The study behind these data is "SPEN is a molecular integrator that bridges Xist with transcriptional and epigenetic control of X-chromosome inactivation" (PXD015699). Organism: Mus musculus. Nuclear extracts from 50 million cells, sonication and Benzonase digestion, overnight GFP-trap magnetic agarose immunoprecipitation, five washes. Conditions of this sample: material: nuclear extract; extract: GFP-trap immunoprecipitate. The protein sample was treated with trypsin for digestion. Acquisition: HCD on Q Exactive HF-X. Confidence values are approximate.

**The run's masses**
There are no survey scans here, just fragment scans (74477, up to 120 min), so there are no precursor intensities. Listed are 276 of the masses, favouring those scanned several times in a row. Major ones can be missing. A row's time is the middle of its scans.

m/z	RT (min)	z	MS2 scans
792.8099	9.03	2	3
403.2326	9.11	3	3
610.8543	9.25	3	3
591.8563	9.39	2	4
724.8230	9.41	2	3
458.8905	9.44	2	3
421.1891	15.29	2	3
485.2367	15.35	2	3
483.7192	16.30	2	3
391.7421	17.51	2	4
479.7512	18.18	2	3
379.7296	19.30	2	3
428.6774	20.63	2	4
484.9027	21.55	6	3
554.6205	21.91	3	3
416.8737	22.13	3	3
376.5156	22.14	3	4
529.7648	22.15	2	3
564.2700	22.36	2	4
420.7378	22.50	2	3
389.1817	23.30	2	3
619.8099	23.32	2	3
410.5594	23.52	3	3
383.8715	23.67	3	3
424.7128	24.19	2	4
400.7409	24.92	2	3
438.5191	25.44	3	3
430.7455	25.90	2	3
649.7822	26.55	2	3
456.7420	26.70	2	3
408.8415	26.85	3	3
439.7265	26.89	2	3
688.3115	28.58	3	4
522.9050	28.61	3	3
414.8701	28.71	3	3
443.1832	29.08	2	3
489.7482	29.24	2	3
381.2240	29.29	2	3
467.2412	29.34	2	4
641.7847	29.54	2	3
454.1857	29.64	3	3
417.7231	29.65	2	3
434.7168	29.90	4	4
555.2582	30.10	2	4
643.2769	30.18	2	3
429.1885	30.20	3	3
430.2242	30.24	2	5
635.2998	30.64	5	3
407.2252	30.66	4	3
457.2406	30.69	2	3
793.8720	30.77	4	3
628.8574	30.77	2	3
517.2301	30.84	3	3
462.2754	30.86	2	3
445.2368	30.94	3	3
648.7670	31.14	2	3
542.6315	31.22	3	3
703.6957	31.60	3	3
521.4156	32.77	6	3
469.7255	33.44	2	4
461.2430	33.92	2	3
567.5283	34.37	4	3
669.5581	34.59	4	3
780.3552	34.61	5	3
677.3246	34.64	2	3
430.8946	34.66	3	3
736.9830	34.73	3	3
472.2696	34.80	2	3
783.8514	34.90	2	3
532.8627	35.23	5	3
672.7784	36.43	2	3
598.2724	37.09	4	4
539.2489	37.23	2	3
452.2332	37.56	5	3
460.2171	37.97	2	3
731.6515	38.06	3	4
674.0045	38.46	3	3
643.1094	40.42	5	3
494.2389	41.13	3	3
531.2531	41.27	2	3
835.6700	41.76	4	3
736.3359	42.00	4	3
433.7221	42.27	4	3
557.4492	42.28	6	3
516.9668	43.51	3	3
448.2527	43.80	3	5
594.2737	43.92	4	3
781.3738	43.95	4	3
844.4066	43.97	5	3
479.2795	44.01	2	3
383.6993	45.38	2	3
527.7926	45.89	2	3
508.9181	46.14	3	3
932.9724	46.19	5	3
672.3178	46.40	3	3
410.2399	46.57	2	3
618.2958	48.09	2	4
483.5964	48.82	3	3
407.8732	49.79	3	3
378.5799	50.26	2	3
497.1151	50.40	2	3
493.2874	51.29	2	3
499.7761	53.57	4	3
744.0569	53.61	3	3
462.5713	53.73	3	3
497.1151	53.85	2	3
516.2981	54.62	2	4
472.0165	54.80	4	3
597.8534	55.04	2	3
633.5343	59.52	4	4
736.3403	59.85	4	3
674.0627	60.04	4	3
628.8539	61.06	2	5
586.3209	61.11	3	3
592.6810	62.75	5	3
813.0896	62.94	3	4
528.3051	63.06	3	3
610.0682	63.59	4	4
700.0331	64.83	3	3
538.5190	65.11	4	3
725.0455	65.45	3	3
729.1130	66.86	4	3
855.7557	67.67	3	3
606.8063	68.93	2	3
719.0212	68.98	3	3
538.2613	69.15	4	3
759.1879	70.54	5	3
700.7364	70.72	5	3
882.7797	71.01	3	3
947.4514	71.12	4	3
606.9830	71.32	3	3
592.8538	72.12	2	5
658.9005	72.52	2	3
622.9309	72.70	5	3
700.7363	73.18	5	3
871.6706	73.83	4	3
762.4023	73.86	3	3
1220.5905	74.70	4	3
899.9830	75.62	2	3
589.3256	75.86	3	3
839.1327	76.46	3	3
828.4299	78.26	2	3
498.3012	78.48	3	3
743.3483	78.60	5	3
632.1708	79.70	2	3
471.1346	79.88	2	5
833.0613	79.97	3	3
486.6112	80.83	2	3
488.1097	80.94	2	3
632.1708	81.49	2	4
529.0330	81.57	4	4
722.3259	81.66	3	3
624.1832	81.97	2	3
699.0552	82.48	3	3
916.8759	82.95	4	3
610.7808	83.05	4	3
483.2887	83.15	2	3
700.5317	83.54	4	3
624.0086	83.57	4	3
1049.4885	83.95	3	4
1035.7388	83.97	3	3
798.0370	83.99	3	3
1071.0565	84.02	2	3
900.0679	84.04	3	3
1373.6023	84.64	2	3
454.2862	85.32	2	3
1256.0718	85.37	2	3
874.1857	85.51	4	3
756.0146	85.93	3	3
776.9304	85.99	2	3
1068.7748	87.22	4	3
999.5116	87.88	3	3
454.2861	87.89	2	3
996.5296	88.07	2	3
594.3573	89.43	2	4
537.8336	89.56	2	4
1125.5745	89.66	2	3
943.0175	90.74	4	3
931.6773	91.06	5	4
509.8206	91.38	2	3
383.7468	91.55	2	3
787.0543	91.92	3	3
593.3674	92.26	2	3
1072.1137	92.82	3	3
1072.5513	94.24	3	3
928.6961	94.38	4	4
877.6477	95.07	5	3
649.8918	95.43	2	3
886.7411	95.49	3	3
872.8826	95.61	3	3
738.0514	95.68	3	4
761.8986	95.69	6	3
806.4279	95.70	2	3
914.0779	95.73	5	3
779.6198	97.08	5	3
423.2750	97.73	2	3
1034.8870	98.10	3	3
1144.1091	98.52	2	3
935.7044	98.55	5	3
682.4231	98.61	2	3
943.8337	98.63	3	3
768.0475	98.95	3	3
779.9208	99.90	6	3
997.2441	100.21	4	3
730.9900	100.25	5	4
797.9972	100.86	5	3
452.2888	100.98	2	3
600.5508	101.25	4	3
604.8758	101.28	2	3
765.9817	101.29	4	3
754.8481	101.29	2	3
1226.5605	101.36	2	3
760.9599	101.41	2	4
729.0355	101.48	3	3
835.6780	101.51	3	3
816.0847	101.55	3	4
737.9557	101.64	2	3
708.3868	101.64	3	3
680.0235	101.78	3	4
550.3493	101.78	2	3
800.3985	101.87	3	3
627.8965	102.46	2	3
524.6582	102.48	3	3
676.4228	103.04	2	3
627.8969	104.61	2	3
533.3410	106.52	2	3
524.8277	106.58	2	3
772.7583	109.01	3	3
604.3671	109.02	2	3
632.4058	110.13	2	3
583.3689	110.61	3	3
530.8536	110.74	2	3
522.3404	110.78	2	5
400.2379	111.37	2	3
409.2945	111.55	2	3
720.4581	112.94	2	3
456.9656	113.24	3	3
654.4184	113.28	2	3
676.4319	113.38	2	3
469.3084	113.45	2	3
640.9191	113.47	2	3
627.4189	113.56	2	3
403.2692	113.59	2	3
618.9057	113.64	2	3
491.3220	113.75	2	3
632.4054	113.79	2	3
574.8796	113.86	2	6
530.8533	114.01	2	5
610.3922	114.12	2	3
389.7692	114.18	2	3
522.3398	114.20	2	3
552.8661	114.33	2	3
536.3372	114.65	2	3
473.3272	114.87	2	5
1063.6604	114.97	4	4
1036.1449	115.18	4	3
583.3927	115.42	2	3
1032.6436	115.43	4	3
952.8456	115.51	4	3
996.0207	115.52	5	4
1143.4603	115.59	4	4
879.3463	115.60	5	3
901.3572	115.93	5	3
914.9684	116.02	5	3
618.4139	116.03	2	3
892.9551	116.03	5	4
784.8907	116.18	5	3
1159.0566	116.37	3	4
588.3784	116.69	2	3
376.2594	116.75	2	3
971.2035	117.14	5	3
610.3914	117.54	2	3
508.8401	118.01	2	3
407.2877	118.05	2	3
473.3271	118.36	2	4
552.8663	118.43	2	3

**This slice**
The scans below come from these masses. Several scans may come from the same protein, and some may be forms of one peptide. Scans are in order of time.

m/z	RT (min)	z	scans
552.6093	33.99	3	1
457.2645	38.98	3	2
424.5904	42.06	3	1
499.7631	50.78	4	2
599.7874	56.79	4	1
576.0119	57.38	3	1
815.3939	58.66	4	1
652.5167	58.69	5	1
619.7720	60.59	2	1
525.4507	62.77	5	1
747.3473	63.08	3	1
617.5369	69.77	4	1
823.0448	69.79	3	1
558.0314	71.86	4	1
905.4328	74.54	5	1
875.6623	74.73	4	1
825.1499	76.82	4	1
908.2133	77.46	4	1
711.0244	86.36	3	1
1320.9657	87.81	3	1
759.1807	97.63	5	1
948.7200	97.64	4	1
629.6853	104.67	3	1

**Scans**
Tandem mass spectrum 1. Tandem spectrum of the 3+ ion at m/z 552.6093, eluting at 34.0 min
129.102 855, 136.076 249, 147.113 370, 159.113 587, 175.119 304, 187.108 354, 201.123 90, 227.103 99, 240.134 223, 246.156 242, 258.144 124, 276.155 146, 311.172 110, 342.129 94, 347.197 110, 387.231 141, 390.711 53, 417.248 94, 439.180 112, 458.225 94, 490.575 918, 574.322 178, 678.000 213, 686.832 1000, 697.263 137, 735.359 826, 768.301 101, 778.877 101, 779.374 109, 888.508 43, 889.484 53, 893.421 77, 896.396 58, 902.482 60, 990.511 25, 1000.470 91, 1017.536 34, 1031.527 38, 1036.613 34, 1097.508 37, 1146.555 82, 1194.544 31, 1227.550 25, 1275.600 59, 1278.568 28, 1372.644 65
Sequence: VSPPEDEEAKNLAEK (very high)
From: SURP and G-patch domain-containing protein 1 (Sugp1, Q8CH02)
Explained peaks:
y1-H2O: 129.102
y1: 147.113
a2: 159.113
b2: 187.108
internal PE: 227.103
y2-H2O: 258.144
y2: 276.155
internal PED: 342.129
y3: 347.197
y7 2+: 387.231
internal PPED: 439.180
y12 3+: 458.225
y13 3+: 490.575
y5: 574.322
y12 2+: 686.832
internal PPEDEE: 697.263
y13 2+: 735.359
y14 2+: 778.877
y14 2+ isotope: 779.374
y8: 902.482
y9: 1031.527
y10: 1146.555
y11: 1275.600
y12: 1372.644

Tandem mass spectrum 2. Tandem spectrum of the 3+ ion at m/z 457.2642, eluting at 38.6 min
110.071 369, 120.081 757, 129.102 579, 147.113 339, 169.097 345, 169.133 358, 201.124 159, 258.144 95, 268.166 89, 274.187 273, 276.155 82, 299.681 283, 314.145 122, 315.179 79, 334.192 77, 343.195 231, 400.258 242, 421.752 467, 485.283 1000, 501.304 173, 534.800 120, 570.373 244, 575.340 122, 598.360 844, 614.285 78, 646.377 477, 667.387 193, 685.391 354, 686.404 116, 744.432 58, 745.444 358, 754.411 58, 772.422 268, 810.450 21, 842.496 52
Sequence: RTGLGLSSPTGPVK (very high)
From: SURP and G-patch domain-containing protein 1 (Sugp1, Q8CH02)
Explained peaks:
y1-H2O: 129.102
y1: 147.113
internal LS: 201.124
internal GLS: 258.144
b6 2+: 299.681
b3: 315.179
b7-H2O 2+: 334.192
y7 2+: 343.195
y4: 400.258
b5: 485.283
y5: 501.304
a6: 570.373
b6: 598.360
b7-H2O: 667.387
b7: 685.391
a8: 744.432
b8-H2O: 754.411
b8: 772.422

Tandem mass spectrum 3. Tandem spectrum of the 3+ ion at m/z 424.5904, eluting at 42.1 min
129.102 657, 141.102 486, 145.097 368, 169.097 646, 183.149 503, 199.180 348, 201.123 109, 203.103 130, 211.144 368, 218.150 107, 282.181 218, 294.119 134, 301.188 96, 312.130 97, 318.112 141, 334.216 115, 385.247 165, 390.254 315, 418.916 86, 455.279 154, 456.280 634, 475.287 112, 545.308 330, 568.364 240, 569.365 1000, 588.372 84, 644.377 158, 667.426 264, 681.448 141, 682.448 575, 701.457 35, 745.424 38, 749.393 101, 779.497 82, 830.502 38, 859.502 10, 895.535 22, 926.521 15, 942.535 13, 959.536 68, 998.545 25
Sequence: KAIEELLKEAK (high)
From: Polymerase (RNA) I polypeptide D (Polr1d, Q9D1M1)
Explained peaks:
y1-H2O: 129.102
y2-NH3: 201.123
y2: 218.150
precursor-NH3 3+: 418.916
y4: 475.287
y5: 588.372
y6: 701.457
y7: 830.502
y8: 959.536
Likely co-fragmented peptide: TTVPFGPK [z=2] - b2 203.103, y3 301.188, y5 545.308, y6 644.377, y7 745.424

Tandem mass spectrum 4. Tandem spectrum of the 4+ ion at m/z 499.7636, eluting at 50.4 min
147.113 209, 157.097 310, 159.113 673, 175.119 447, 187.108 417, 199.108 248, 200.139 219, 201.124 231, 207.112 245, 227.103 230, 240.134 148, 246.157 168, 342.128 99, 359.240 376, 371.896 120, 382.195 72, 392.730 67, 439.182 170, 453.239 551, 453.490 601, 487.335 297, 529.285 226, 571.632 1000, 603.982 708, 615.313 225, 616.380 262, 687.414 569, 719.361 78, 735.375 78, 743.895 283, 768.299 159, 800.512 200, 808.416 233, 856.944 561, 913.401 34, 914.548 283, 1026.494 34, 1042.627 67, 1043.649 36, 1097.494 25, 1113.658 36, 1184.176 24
Compared with scan 1, this peptide measures about 340.22 Da heavier. Recurring here: that scan's b2. Moved by the same mass, divided by the ion's charge: that scan's y1 to 487.335 (y4 here), y2 to 616.380 (y5 here), y3 to 687.414 (y6 here), y5 to 914.548 (y8 here), y12 2+ to 856.944 (y15 2+ here).
Sequence: VSPPEDEEAKNLAEKLAR (very high)
From: SURP and G-patch domain-containing protein 1 (Sugp1, Q8CH02)
Explained peaks:
a2: 159.113
y1: 175.119
b2: 187.108
internal PE-CO: 199.108
internal AK: 200.139
internal PE: 227.103
y2: 246.157
internal PED: 342.128
y3: 359.240
y10 3+: 371.896
internal PPED: 439.182
y16 4+: 453.239
y16 4+ isotope: 453.490
y4: 487.335
y15 3+: 571.632
y16 3+: 603.982
y5: 616.380
y6: 687.414
y13 2+: 743.895
y14 2+: 808.416
y15 2+: 856.944
y8: 914.548
y9: 1042.627

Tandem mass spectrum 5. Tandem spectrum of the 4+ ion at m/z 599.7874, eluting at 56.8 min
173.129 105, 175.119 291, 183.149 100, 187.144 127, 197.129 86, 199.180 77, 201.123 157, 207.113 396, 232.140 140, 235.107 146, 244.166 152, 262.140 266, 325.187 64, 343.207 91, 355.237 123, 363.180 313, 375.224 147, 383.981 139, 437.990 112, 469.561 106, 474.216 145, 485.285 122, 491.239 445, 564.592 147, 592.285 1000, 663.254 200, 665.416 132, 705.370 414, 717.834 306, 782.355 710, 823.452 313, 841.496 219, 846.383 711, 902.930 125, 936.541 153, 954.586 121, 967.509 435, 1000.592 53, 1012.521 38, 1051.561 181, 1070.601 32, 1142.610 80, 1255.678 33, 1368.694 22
Sequence: RMEMDKTREWAEQLTQMGR (very high)
From: SURP and G-patch domain-containing protein 1 (Sugp1, Q8CH02)
Explained peaks:
y1: 175.119
y2: 232.140
y3: 363.180
y4-NH3: 474.216
y4: 491.239
b13 3+: 564.592
y5: 592.285
b5: 663.254
y6: 705.370
b11 2+: 717.834
b12 2+: 782.355
b13 2+: 846.383
b14 2+: 902.930

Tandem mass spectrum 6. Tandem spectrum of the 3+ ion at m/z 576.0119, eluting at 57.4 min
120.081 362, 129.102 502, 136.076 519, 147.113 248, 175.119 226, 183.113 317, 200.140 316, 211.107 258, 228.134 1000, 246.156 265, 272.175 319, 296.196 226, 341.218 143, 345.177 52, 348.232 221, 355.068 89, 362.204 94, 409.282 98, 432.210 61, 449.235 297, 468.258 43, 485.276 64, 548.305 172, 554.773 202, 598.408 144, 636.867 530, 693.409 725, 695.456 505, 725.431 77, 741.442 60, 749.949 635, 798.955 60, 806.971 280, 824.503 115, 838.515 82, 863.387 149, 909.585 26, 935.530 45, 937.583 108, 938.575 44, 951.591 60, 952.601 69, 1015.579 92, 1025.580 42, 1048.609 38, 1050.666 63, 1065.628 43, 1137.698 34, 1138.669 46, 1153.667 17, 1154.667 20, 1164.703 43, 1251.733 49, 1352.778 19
Sequence: LNILTRPSGILVSNTK (very high)
From: Zinc finger CCHC domain-containing protein 8 (Zcchc8, Q9CYA6)
Explained peaks:
y1-H2O: 129.102
y1: 147.113
a2: 200.140
b2-NH3: 211.107
b2: 228.134
b3: 341.218
y3-NH3: 345.177
y3: 362.204
y4-NH3: 432.210
y4: 449.235
y5: 548.305
y12 2+: 636.867
y13 2+: 693.409
y14-NH3 2+: 741.442
y14 2+: 749.949
y15 2+: 806.971
b9-NH3: 935.530
y10: 1015.579
b10-NH3: 1048.609
y11-H2O: 1153.667
y11-H2O isotope: 1154.667

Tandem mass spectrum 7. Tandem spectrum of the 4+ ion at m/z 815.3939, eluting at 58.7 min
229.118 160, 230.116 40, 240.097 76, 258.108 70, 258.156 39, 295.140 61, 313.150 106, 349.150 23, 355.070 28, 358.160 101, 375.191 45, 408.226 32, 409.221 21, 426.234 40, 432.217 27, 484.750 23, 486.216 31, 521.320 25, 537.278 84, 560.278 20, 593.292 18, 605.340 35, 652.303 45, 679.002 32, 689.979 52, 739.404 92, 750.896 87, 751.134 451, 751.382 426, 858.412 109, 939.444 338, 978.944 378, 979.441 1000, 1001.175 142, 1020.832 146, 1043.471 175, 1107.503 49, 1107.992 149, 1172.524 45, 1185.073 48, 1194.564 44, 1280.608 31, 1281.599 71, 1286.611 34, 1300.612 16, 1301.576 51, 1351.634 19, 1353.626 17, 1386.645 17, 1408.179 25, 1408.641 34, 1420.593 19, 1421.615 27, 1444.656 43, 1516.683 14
Sequence: GATTIDGAGFGIDRPAELSKEDDEYEAFRK (low)
From: SURP and G-patch domain-containing protein 1 (Sugp1, Q8CH02), if the peptide is right
Explained peaks:
b3: 230.116
b4-H2O: 313.150
b5-H2O: 426.234
y4: 521.320
y9: 1172.524
y22 2+: 1286.611
y10: 1301.576
y25 2+: 1408.179
y12: 1516.683
Likely co-fragmented peptide: DLEQPSYRYEASSYTDQFSR [z=3] - b2 229.118, b3 358.160, y3 409.221, b4 486.216, y4 537.278, y5 652.303

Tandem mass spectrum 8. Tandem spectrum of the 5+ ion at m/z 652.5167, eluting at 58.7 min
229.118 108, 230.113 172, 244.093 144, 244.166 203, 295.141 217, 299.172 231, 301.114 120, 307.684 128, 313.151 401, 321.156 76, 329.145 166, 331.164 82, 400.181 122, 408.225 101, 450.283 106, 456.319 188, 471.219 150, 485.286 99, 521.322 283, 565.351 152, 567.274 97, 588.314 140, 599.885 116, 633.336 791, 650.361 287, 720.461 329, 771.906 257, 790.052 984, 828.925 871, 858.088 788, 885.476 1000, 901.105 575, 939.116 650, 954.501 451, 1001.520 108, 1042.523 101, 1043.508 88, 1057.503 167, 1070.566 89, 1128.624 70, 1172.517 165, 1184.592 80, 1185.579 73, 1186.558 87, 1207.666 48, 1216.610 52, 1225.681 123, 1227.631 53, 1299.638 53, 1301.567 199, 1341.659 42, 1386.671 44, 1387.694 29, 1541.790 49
Sequence: GATTIDGAGFGIDRPAELSKEDDEYEAFRK (high)
From: SURP and G-patch domain-containing protein 1 (Sugp1, Q8CH02)
Explained peaks:
internal ID: 229.118
b3: 230.113
internal DGA: 244.093
internal DGAG: 301.114
b4-H2O: 313.151
b4: 331.164
y3: 450.283
y4: 521.322
y5-NH3: 633.336
y5: 650.361
y20 3+: 790.052
y22 3+: 858.088
y25 3+: 939.116
b12-H2O: 1043.508
y8: 1057.503
y9: 1172.517
y20 2+: 1184.592
y10: 1301.567
y24-H2O 2+: 1341.659
Likely co-fragmented peptide: RDITFPPGSVEATQPVLK [z=3] - y4 456.319, b10 1070.566, y11 1128.624, y12 1225.681

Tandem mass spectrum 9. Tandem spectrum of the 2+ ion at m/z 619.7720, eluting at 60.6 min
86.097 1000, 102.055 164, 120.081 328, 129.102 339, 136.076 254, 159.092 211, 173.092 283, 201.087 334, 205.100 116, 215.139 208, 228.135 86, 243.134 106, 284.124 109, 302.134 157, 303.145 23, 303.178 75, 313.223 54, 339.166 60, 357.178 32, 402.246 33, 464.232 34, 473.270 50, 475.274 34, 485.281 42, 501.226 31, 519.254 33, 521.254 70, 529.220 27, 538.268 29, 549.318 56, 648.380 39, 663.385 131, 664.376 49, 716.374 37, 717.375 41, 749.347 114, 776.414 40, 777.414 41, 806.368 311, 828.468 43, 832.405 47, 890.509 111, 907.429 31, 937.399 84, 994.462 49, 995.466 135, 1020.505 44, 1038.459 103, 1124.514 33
Sequence: AETMGPMGWMK (very high)
From: Polymerase (RNA) I polypeptide D (Polr1d, Q9D1M1)
Explained peaks:
immonium E: 102.055
y1-H2O: 129.102
immonium W: 159.092
a2: 173.092
b2: 201.087
b3-H2O: 284.124
b3: 302.134
y3: 464.232
y4: 521.254
y6: 749.347
y7: 806.368
y9: 1038.459

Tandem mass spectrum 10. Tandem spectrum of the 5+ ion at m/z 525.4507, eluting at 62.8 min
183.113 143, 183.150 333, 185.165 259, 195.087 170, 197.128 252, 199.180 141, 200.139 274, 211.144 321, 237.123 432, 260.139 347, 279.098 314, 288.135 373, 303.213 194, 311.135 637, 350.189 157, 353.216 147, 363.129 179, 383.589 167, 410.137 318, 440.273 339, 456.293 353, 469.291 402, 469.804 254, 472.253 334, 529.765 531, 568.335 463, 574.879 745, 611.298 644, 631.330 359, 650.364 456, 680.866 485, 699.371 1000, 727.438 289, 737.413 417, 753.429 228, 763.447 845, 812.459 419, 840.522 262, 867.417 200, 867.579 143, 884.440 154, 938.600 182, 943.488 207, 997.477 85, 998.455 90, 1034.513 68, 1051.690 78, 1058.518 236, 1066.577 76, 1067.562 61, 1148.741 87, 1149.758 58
Sequence: QLKEQQEMQQMYDMIMQHKR (high)
From: SURP and G-patch domain-containing protein 1 (Sugp1, Q8CH02)
Explained peaks:
y2: 303.213
y5 2+: 350.189
b3-NH3: 353.216
internal MYD: 410.137
y3: 440.273
y7 2+: 472.253
y8 2+: 529.765
y4: 568.335
y9 2+: 611.298
y5: 699.371
y6: 812.459
b7-NH3: 867.417
b7: 884.440
y7: 943.488
b8-H2O: 997.477
b8-NH3: 998.455
y8: 1058.518

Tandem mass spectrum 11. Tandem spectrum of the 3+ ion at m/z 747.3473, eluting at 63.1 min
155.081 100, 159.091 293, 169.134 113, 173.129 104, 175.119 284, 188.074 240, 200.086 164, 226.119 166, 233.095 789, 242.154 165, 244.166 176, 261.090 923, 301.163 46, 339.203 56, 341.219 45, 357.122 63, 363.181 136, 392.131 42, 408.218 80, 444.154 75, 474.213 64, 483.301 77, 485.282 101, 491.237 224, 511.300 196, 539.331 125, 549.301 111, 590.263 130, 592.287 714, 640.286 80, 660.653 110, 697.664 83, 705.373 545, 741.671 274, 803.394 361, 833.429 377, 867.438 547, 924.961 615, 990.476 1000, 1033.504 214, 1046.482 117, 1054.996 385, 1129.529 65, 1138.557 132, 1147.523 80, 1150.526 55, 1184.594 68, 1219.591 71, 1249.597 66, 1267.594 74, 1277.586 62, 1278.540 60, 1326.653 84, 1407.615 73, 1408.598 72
Relative to scan 5, this peptide measures about 156.10 Da lighter. Shared peaks include scan 5's y1, y3, y4, y5 and y6.
Sequence: MEMDKTREWAEQLTQMGR (very high)
From: SURP and G-patch domain-containing protein 1 (Sugp1, Q8CH02)
Explained peaks:
immonium W: 159.091
y1: 175.119
a2: 233.095
b2: 261.090
y3: 363.181
b3: 392.131
y7-H2O 2+: 408.218
y4-NH3: 474.213
y4: 491.237
y5: 592.287
y16 3+: 660.653
y6: 705.373
precursor-NH3 3+: 741.671
y13 2+: 803.394
y7: 833.429
y14 2+: 867.438
y15 2+: 924.961
y16 2+: 990.476
y9: 1033.504
y17-NH3 2+: 1046.482
y17 2+: 1054.996
y10: 1219.591
b11: 1407.615

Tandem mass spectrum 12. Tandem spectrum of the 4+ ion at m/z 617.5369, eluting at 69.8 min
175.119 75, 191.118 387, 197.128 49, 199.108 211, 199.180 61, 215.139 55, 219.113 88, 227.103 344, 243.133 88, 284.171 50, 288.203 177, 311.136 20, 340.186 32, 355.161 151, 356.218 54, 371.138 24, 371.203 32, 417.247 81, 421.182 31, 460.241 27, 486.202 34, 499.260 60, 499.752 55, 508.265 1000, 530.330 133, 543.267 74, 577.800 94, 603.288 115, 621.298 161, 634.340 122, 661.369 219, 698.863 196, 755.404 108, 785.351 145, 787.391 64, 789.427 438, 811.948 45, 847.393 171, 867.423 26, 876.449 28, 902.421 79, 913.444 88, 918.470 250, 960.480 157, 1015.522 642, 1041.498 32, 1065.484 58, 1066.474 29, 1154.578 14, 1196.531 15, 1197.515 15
Relative to scan 10, this peptide measures about 156.10 Da lighter. Moved by the same mass: that scan's y3 to 284.171 (y2 here), y5 to 543.267 (y4 here), y7 to 787.391 (y6 here), y8 to 902.421 (y7 here).
Sequence: QLKEQQEMQQMYDMIMQHK (high)
From: SURP and G-patch domain-containing protein 1 (Sugp1, Q8CH02)
Explained peaks:
y2: 284.171
y4: 543.267
b6: 755.404
y6: 787.391
b7-NH3: 867.423
y7: 902.421
y8: 1065.484
y9: 1196.531
Likely co-fragmented peptide: AFPEQMLELR [z=2] - y1 175.119, b2 219.113, y2 288.203, y3 417.247, y4 530.330, y5 661.369, y6 789.427, y7 918.470, y8 1015.522

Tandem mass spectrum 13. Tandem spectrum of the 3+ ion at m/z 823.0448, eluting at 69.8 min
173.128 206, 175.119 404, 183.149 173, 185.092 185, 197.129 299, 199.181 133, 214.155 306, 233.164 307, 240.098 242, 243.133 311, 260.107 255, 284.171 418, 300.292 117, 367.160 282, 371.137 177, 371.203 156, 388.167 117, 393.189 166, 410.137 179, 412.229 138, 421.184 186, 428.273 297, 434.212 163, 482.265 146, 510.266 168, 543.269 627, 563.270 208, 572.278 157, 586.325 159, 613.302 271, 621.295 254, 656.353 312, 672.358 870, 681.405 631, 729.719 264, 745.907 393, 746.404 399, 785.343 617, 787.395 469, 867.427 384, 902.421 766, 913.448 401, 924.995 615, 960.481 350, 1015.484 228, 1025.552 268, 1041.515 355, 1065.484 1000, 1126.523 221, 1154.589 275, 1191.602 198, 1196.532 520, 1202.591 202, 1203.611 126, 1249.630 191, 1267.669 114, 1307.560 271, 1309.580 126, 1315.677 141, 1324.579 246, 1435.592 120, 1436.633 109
Same neutral mass as scan 12, at another charge and at about the same time. Recurring here: scan 12's y2, y4, y6, y7, y8 and y9.
Sequence: QLKEQQEMQQMYDMIMQHK (very high)
From: SURP and G-patch domain-containing protein 1 (Sugp1, Q8CH02)
Explained peaks:
a2: 214.155
y2: 284.171
internal MQQ: 388.167
internal MYD: 410.137
y3: 412.229
b7-NH3 2+: 434.212
b4-NH3: 482.265
y4: 543.269
b9-H2O 2+: 563.270
b9 2+: 572.278
y5: 656.353
y6: 787.395
b7-NH3: 867.427
y7: 902.421
b8: 1015.484
y8: 1065.484
b9-NH3: 1126.523
y9: 1196.532
y10-NH3: 1307.560
y10: 1324.579
Likely co-fragmented peptide: DPAHTVPELIELLQKGDGNAHSK [z=3] - y3 371.203, b4 421.184, y6 613.302, b6 621.295, y9 913.448, b9 960.481, y11 1154.589, y12 1267.669

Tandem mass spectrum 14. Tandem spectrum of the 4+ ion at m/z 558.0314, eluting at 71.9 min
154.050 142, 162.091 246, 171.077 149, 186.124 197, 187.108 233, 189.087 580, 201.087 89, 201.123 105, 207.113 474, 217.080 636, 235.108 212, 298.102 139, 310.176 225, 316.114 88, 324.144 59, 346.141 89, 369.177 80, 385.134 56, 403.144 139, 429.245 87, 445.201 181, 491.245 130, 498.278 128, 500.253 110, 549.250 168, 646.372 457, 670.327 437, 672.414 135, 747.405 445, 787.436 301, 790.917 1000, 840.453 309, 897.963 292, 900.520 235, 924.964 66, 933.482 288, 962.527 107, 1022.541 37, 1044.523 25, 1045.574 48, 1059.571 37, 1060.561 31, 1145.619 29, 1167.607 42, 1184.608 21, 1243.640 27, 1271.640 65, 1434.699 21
Sequence: FSEADVSSDLRKEVENLYK (very high)
From: Histone PARylation factor 1 (Hpf1, Q8CFE2)
Explained peaks:
internal VS: 187.108
internal SE-CO: 189.087
internal EA: 201.087
a2: 207.113
internal SE: 217.080
b2: 235.108
internal EAD-H2O: 298.102
y2: 310.176
internal EAD: 316.114
b3-H2O: 346.141
internal SEAD: 403.144
y10 2+: 646.372
y12 2+: 747.405
y13 2+: 790.917
y14 2+: 840.453
y15 2+: 897.963
y16-NH3 2+: 924.964
y16 2+: 933.482

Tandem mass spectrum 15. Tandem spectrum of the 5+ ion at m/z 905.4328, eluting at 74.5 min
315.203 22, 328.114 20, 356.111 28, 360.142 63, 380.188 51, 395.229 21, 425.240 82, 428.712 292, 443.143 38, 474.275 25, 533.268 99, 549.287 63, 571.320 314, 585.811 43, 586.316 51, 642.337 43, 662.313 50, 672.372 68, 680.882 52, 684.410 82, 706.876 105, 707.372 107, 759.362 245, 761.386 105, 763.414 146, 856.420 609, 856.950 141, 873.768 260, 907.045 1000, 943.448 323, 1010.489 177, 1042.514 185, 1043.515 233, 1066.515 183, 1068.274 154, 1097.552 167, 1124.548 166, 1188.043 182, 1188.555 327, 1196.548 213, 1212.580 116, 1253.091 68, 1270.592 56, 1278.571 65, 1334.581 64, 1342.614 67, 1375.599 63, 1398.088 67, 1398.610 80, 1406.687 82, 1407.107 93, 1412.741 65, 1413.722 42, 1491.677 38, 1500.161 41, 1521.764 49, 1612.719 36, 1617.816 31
Sequence: QLPVAHRPSVFQSPDDDEEEDYEQWLEIKVSPPEGAETR (high)
From: SURP and G-patch domain-containing protein 1 (Sugp1, Q8CH02)
Explained peaks:
internal KVS: 315.203
internal PDD: 328.114
y7 2+: 380.188
y8 2+: 428.712
internal PDDD: 443.143
y5: 533.268
y11 2+: 585.811
y11 2+ isotope: 586.316
y6: 662.313
b12-NH3 2+: 672.372
b12 2+: 680.882
y13 2+: 706.876
y13 2+ isotope: 707.372
y7: 759.362
y14 2+: 763.414
y8: 856.420
y9: 943.448
y10: 1042.514
y10 isotope: 1043.515
b21-NH3 2+: 1188.043
y20 2+: 1188.555
b21 2+: 1196.548
y21 2+: 1253.091
b23 2+: 1342.614
b24-NH3 2+: 1398.088
y13: 1412.741

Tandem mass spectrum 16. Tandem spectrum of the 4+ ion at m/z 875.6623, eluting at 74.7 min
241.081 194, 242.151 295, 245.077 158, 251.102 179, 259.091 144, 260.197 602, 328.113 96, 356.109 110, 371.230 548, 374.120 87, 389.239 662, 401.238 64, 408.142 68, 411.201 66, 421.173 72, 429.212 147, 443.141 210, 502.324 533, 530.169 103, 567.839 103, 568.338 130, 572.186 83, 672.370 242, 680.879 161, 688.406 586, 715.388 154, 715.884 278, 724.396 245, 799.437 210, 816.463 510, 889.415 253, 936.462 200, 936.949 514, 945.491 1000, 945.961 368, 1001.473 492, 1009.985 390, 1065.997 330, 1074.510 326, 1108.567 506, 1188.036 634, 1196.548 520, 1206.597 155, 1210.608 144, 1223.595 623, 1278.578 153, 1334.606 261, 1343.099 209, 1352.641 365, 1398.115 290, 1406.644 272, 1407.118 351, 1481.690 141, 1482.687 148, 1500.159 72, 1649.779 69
Relative to scan 15, the neutral mass is about 1023.51 Da lighter. Recurring here: that scan's b12 2+ and b21 2+. Shifted by that mass: scan 15's y13 to 389.239 (y3 here).
Sequence: QLPVAHRPSVFQSPDDDEEEDYEQWLEIK (high)
From: SURP and G-patch domain-containing protein 1 (Sugp1, Q8CH02)
Explained peaks:
internal EE-H2O: 241.081
b2: 242.151
internal DE: 245.077
internal EE: 259.091
y2: 260.197
internal PDD: 328.113
internal DEE-H2O: 356.109
y3-H2O: 371.230
internal DEE: 374.120
y3: 389.239
internal EDY: 408.142
internal WLE-H2O: 411.201
internal YEQ: 421.173
internal WLE: 429.212
internal PDDD: 443.141
y4: 502.324
internal PDDDE: 572.186
b12-NH3 2+: 672.370
b12 2+: 680.879
y5: 688.406
b13-H2O 2+: 715.388
b13-NH3 2+: 715.884
b13 2+: 724.396
y6-NH3: 799.437
y6: 816.463
b17-H2O 2+: 936.462
b17-NH3 2+: 936.949
b18-NH3 2+: 1001.473
b18 2+: 1009.985
b19-NH3 2+: 1065.997
b19 2+: 1074.510
y8: 1108.567
b21-NH3 2+: 1188.036
b21 2+: 1196.548
y9: 1223.595
y10: 1352.641
b24-NH3 2+: 1398.115
y11: 1481.690
y11 isotope: 1482.687

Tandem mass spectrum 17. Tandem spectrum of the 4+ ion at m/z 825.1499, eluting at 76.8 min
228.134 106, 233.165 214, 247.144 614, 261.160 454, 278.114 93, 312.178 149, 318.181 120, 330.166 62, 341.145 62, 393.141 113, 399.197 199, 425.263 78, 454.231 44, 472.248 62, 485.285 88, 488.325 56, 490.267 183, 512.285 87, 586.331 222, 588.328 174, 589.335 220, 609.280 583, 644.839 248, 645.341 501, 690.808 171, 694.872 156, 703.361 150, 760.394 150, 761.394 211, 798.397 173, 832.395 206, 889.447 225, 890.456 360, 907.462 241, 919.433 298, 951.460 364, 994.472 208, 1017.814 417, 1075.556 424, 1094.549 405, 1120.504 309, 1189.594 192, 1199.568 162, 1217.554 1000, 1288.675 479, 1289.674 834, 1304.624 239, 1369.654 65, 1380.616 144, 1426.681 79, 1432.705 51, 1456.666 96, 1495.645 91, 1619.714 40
Sequence: FVAEGGPELEKVAMEDYKDNPAFTFLHDK (high)
From: SURP and G-patch domain-containing protein 1 (Sugp1, Q8CH02)
Explained peaks:
b2: 247.144
b3: 318.181
internal EGGP: 341.145
y3: 399.197
y7 2+: 454.231
y4: 512.285
y6: 760.394
y13 2+: 798.397
y7-H2O: 889.447
y7: 907.462
y27 3+: 1017.814
y9: 1075.556
y10: 1189.594
y20 2+: 1199.568
y11: 1304.624
y12: 1432.705

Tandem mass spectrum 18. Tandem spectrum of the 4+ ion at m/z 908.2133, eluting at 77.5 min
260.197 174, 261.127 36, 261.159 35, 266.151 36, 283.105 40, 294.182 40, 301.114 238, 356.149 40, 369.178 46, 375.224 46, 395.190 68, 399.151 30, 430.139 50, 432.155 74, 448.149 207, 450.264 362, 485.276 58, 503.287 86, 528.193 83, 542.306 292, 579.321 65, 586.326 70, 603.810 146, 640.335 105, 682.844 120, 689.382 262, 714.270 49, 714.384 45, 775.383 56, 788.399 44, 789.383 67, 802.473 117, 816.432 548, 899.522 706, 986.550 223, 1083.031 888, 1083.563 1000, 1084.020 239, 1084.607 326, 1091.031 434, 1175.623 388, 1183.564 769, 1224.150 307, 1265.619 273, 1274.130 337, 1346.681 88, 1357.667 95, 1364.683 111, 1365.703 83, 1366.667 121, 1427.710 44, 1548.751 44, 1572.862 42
Sequence: WGPEEDKVELPPAELAQRDIDASPSPLSVQDLK (high)
From: SURP and G-patch domain-containing protein 1 (Sugp1, Q8CH02)
Explained peaks:
y2: 260.197
internal PPA: 266.151
internal SPSP: 369.178
y3: 375.224
internal PPAE: 395.190
y8 2+: 450.264
y4-H2O: 485.276
y4: 503.287
y10 2+: 542.306
internal PLSVQD: 640.335
y6: 689.382
b6: 714.270
b14 2+: 789.383
y7: 802.473
y23 3+: 816.432
y8: 899.522
y9: 986.550
y22 2+: 1175.623
b10: 1183.564
y23 2+: 1224.150
b23-NH3 2+: 1265.619
b23 2+: 1274.130
b25-NH3 2+: 1357.667

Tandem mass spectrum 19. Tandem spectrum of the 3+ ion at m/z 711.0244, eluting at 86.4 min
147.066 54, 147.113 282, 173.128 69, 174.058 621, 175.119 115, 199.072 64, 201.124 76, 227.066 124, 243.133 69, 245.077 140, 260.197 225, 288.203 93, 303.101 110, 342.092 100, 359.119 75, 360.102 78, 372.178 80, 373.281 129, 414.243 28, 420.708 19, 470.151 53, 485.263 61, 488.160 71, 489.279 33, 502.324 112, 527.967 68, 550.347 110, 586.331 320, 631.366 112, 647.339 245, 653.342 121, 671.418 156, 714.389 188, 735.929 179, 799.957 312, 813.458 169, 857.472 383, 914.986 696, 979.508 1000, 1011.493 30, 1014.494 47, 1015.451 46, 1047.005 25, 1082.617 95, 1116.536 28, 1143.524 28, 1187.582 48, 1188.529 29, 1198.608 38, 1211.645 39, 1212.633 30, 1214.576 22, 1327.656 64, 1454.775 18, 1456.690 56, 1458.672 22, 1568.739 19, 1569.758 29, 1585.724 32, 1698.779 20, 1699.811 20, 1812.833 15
Sequence: (ac)-MEDDQELERKAIEELLK (very high)
From: Polymerase (RNA) I polypeptide D (Polr1d, Q9D1M1)
Explained peaks:
y1: 147.113
b1: 174.058
internal ED-H2O: 227.066
internal EL: 243.133
internal ED: 245.077
y2: 260.197
b2: 303.101
internal EDD-H2O: 342.092
internal DDQ: 359.119
internal EDD: 360.102
internal ELE: 372.178
y3: 373.281
internal ERK: 414.243
internal IEEL: 485.263
internal EDDQ: 488.160
y4: 502.324
y9 2+: 550.347
y5: 631.366
y16 3+: 653.342
y12 2+: 735.929
y13 2+: 799.957
y14 2+: 857.472
y15 2+: 914.986
y16 2+: 979.508

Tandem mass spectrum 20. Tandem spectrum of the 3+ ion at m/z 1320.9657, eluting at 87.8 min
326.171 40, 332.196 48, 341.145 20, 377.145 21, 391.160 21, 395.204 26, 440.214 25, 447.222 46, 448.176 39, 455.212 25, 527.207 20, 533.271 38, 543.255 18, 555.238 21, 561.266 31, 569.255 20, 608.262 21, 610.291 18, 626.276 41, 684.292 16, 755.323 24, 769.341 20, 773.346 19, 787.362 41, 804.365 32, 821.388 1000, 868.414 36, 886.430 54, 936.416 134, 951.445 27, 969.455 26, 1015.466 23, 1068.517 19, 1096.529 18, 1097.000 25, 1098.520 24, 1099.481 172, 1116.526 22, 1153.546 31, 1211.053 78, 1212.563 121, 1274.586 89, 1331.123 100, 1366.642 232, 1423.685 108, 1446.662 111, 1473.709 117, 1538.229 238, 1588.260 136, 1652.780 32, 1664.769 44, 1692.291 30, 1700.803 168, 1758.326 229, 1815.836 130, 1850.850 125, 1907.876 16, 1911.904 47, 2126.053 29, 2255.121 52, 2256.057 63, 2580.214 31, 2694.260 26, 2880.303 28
Sequence: FIADGGPEVETIALQNNRENQAFSFLYDPNSQGYR (very high)
From: SURP and G-patch domain-containing protein 1 (Sugp1, Q8CH02)
Explained peaks:
internal PEV: 326.171
b3: 332.196
internal GGPE: 341.145
y3: 395.204
b4: 447.222
internal PEVE: 455.212
a6: 533.271
b6-H2O: 543.255
b6: 561.266
y5: 610.291
b8: 787.362
y7-NH3: 804.365
y7: 821.388
b9-H2O: 868.414
b9: 886.430
y8: 936.416
b10: 1015.466
y9: 1099.481
b11: 1116.526
y10: 1212.563
y21 2+: 1274.586
y22 2+: 1331.123
y23 2+: 1366.642
y12: 1446.662
y25 2+: 1473.709
y26 2+: 1538.229
y14: 1664.769
y29-NH3 2+: 1692.291
y29 2+: 1700.803
y33 2+: 1850.850

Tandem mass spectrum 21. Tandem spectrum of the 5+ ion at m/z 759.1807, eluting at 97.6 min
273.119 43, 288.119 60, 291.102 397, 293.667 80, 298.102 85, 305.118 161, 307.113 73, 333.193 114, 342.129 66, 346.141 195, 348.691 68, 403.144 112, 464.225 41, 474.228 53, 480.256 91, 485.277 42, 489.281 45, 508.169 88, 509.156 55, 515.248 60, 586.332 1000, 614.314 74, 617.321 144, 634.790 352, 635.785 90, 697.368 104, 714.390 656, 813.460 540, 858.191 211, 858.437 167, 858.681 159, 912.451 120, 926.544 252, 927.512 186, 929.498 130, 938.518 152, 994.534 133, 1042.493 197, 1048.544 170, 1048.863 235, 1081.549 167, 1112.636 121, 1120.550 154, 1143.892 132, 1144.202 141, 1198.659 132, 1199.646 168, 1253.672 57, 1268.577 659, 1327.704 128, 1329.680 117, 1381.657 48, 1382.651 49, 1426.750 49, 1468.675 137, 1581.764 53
Sequence: FSEADVSSDLRKEVENLYKLSLPEDFYHFWK (high)
From: Histone PARylation factor 1 (Hpf1, Q8CFE2)
Explained peaks:
internal SEA: 288.119
y2: 333.193
internal PED: 342.129
b3-H2O: 346.141
internal SEAD: 403.144
y6 2+: 464.225
y3: 480.256
y4: 617.321
y9 2+: 634.790
y7: 1042.493
y25 3+: 1048.544
y26 3+: 1081.549
y9: 1268.577
y10: 1381.657
y10 isotope: 1382.651
y11: 1468.675
y12: 1581.764

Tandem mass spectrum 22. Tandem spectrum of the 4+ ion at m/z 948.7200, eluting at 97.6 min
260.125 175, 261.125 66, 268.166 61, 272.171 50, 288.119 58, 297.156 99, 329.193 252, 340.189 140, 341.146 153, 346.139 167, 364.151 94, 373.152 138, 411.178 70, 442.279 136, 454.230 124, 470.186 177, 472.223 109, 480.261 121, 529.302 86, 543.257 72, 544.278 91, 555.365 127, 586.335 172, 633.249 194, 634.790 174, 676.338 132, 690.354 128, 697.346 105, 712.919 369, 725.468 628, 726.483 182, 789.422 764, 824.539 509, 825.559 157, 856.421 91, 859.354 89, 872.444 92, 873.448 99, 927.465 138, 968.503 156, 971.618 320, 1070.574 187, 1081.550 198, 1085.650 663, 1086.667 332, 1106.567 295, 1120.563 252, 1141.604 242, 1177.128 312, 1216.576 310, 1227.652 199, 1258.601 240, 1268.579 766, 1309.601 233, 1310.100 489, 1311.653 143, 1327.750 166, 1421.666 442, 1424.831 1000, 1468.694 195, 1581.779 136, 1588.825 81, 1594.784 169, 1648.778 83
The same neutral mass as scan 21, in a different charge state and at about the same time. The peaks in common include scan 21's y3, y9, y9 2+, y11, y12 and y26 3+.
Sequence: FSEADVSSDLRKEVENLYKLSLPEDFYHFWK (low)
From: Histone PARylation factor 1 (Hpf1, Q8CFE2), if the peptide is right
Explained peaks:
b3-H2O: 346.139
b3: 364.151
y3: 480.261
y9 2+: 634.790
y26 3+: 1081.550
y9: 1268.579
y11: 1468.694
y12: 1581.779
Likely co-fragmented peptide: VSDKVM(ox)IPQDEYPEINFVGLLIGPR [z=3] - y2 272.171, y3 329.193, y4 442.279, b5 529.302, y5 555.365, b6 676.338, y7 725.468, b7 789.422, y8 824.539, y10 1085.650, b11 1258.601, b12 1421.666, y13 1424.831

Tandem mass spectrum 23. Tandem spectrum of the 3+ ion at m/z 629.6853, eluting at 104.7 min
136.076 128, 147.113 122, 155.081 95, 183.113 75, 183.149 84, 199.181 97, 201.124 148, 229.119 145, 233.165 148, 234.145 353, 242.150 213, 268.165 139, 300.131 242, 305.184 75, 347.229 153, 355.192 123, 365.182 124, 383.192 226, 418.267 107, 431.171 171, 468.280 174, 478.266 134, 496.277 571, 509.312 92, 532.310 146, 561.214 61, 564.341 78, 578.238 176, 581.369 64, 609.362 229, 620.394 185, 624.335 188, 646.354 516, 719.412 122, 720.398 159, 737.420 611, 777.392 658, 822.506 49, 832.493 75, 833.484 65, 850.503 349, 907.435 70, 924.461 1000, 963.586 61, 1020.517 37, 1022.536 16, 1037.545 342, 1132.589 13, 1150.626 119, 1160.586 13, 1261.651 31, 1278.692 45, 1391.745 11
Sequence: IDGPLLQILFMNNAISK (very high)
From: Zinc finger CCHC domain-containing protein 8 (Zcchc8, Q9CYA6)
Explained peaks:
y1: 147.113
internal GP: 155.081
a2: 201.124
b2: 229.119
y2: 234.145
internal LQ: 242.150
internal GPL: 268.165
internal NNA: 300.131
y3: 347.229
b4-H2O: 365.182
b4: 383.192
y4: 418.267
internal MNNA: 431.171
a5: 468.280
b5-H2O: 478.266
b5: 496.277
y5: 532.310
a6: 581.369
b6: 609.362
y6: 646.354
b7-H2O: 719.412
b7-NH3: 720.398
b7: 737.420
y7: 777.392
a8: 822.506
b8-H2O: 832.493
b8-NH3: 833.484
b8: 850.503
y8-NH3: 907.435
y8: 924.461
b9: 963.586
y9-NH3: 1020.517
y9: 1037.545
y10: 1150.626
y11-NH3: 1261.651
y11: 1278.692

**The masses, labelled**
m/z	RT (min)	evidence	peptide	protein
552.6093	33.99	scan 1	VSPPEDEEAKNLAEK	Sugp1
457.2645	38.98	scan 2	RTGLGLSSPTGPVK	Sugp1
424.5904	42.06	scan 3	KAIEELLKEAK	Polr1d
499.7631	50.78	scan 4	VSPPEDEEAKNLAEKLAR	Sugp1
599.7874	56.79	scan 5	RMEMDKTREWAEQLTQMGR	Sugp1
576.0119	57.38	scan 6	LNILTRPSGILVSNTK	Zcchc8
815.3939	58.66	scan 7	GATTIDGAGFGIDRPAELSKEDDEYEAFRK (uncertain)	Sugp1, if the peptide is right
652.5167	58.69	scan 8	GATTIDGAGFGIDRPAELSKEDDEYEAFRK	Sugp1
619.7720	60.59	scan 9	AETMGPMGWMK	Polr1d
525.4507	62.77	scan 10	QLKEQQEMQQMYDMIMQHKR	Sugp1
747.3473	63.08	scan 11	MEMDKTREWAEQLTQMGR	Sugp1
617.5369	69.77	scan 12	QLKEQQEMQQMYDMIMQHK	Sugp1
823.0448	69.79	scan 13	QLKEQQEMQQMYDMIMQHK	Sugp1
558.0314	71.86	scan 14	FSEADVSSDLRKEVENLYK	Hpf1
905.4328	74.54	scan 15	QLPVAHRPSVFQSPDDDEEEDYEQWLEIKVSPPEGAETR	Sugp1
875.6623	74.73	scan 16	QLPVAHRPSVFQSPDDDEEEDYEQWLEIK	Sugp1
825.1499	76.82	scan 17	FVAEGGPELEKVAMEDYKDNPAFTFLHDK	Sugp1
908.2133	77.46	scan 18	WGPEEDKVELPPAELAQRDIDASPSPLSVQDLK	Sugp1
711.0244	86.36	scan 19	(ac)-MEDDQELERKAIEELLK	Polr1d
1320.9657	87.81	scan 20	FIADGGPEVETIALQNNRENQAFSFLYDPNSQGYR	Sugp1
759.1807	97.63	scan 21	FSEADVSSDLRKEVENLYKLSLPEDFYHFWK	Hpf1
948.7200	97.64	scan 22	FSEADVSSDLRKEVENLYKLSLPEDFYHFWK (uncertain)	Hpf1, if the peptide is right
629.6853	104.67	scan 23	IDGPLLQILFMNNAISK	Zcchc8

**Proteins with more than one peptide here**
- Scans 1, 2, 4, 5, 8, 10, 11, 12, 13, 15, 16, 17, 18 and 20: 13 peptides of SURP and G-patch domain-containing protein 1 (Sugp1, Q8CH02). These scans cover residues 127-140, 147-185, 194-222, 251-303, 385-417, 442-461, 500-518 and 593-622 of its 643 residues. Scan 7 may belong here too.
- Scans 3, 9 and 19: 3 peptides of Polymerase (RNA) I polypeptide D (Polr1d, Q9D1M1). These scans cover residues 1-20 and 26-36 of its 126 residues.
- Scans 6 and 23: 2 peptides of Zinc finger CCHC domain-containing protein 8 (Zcchc8, Q9CYA6). These scans cover residues 77-109 of its 709 residues.
- Scans 14 and 21: 2 peptides of Histone PARylation factor 1 (Hpf1, Q8CFE2). These scans cover residues 28-58 of its 346 residues. Scan 22 may belong here too.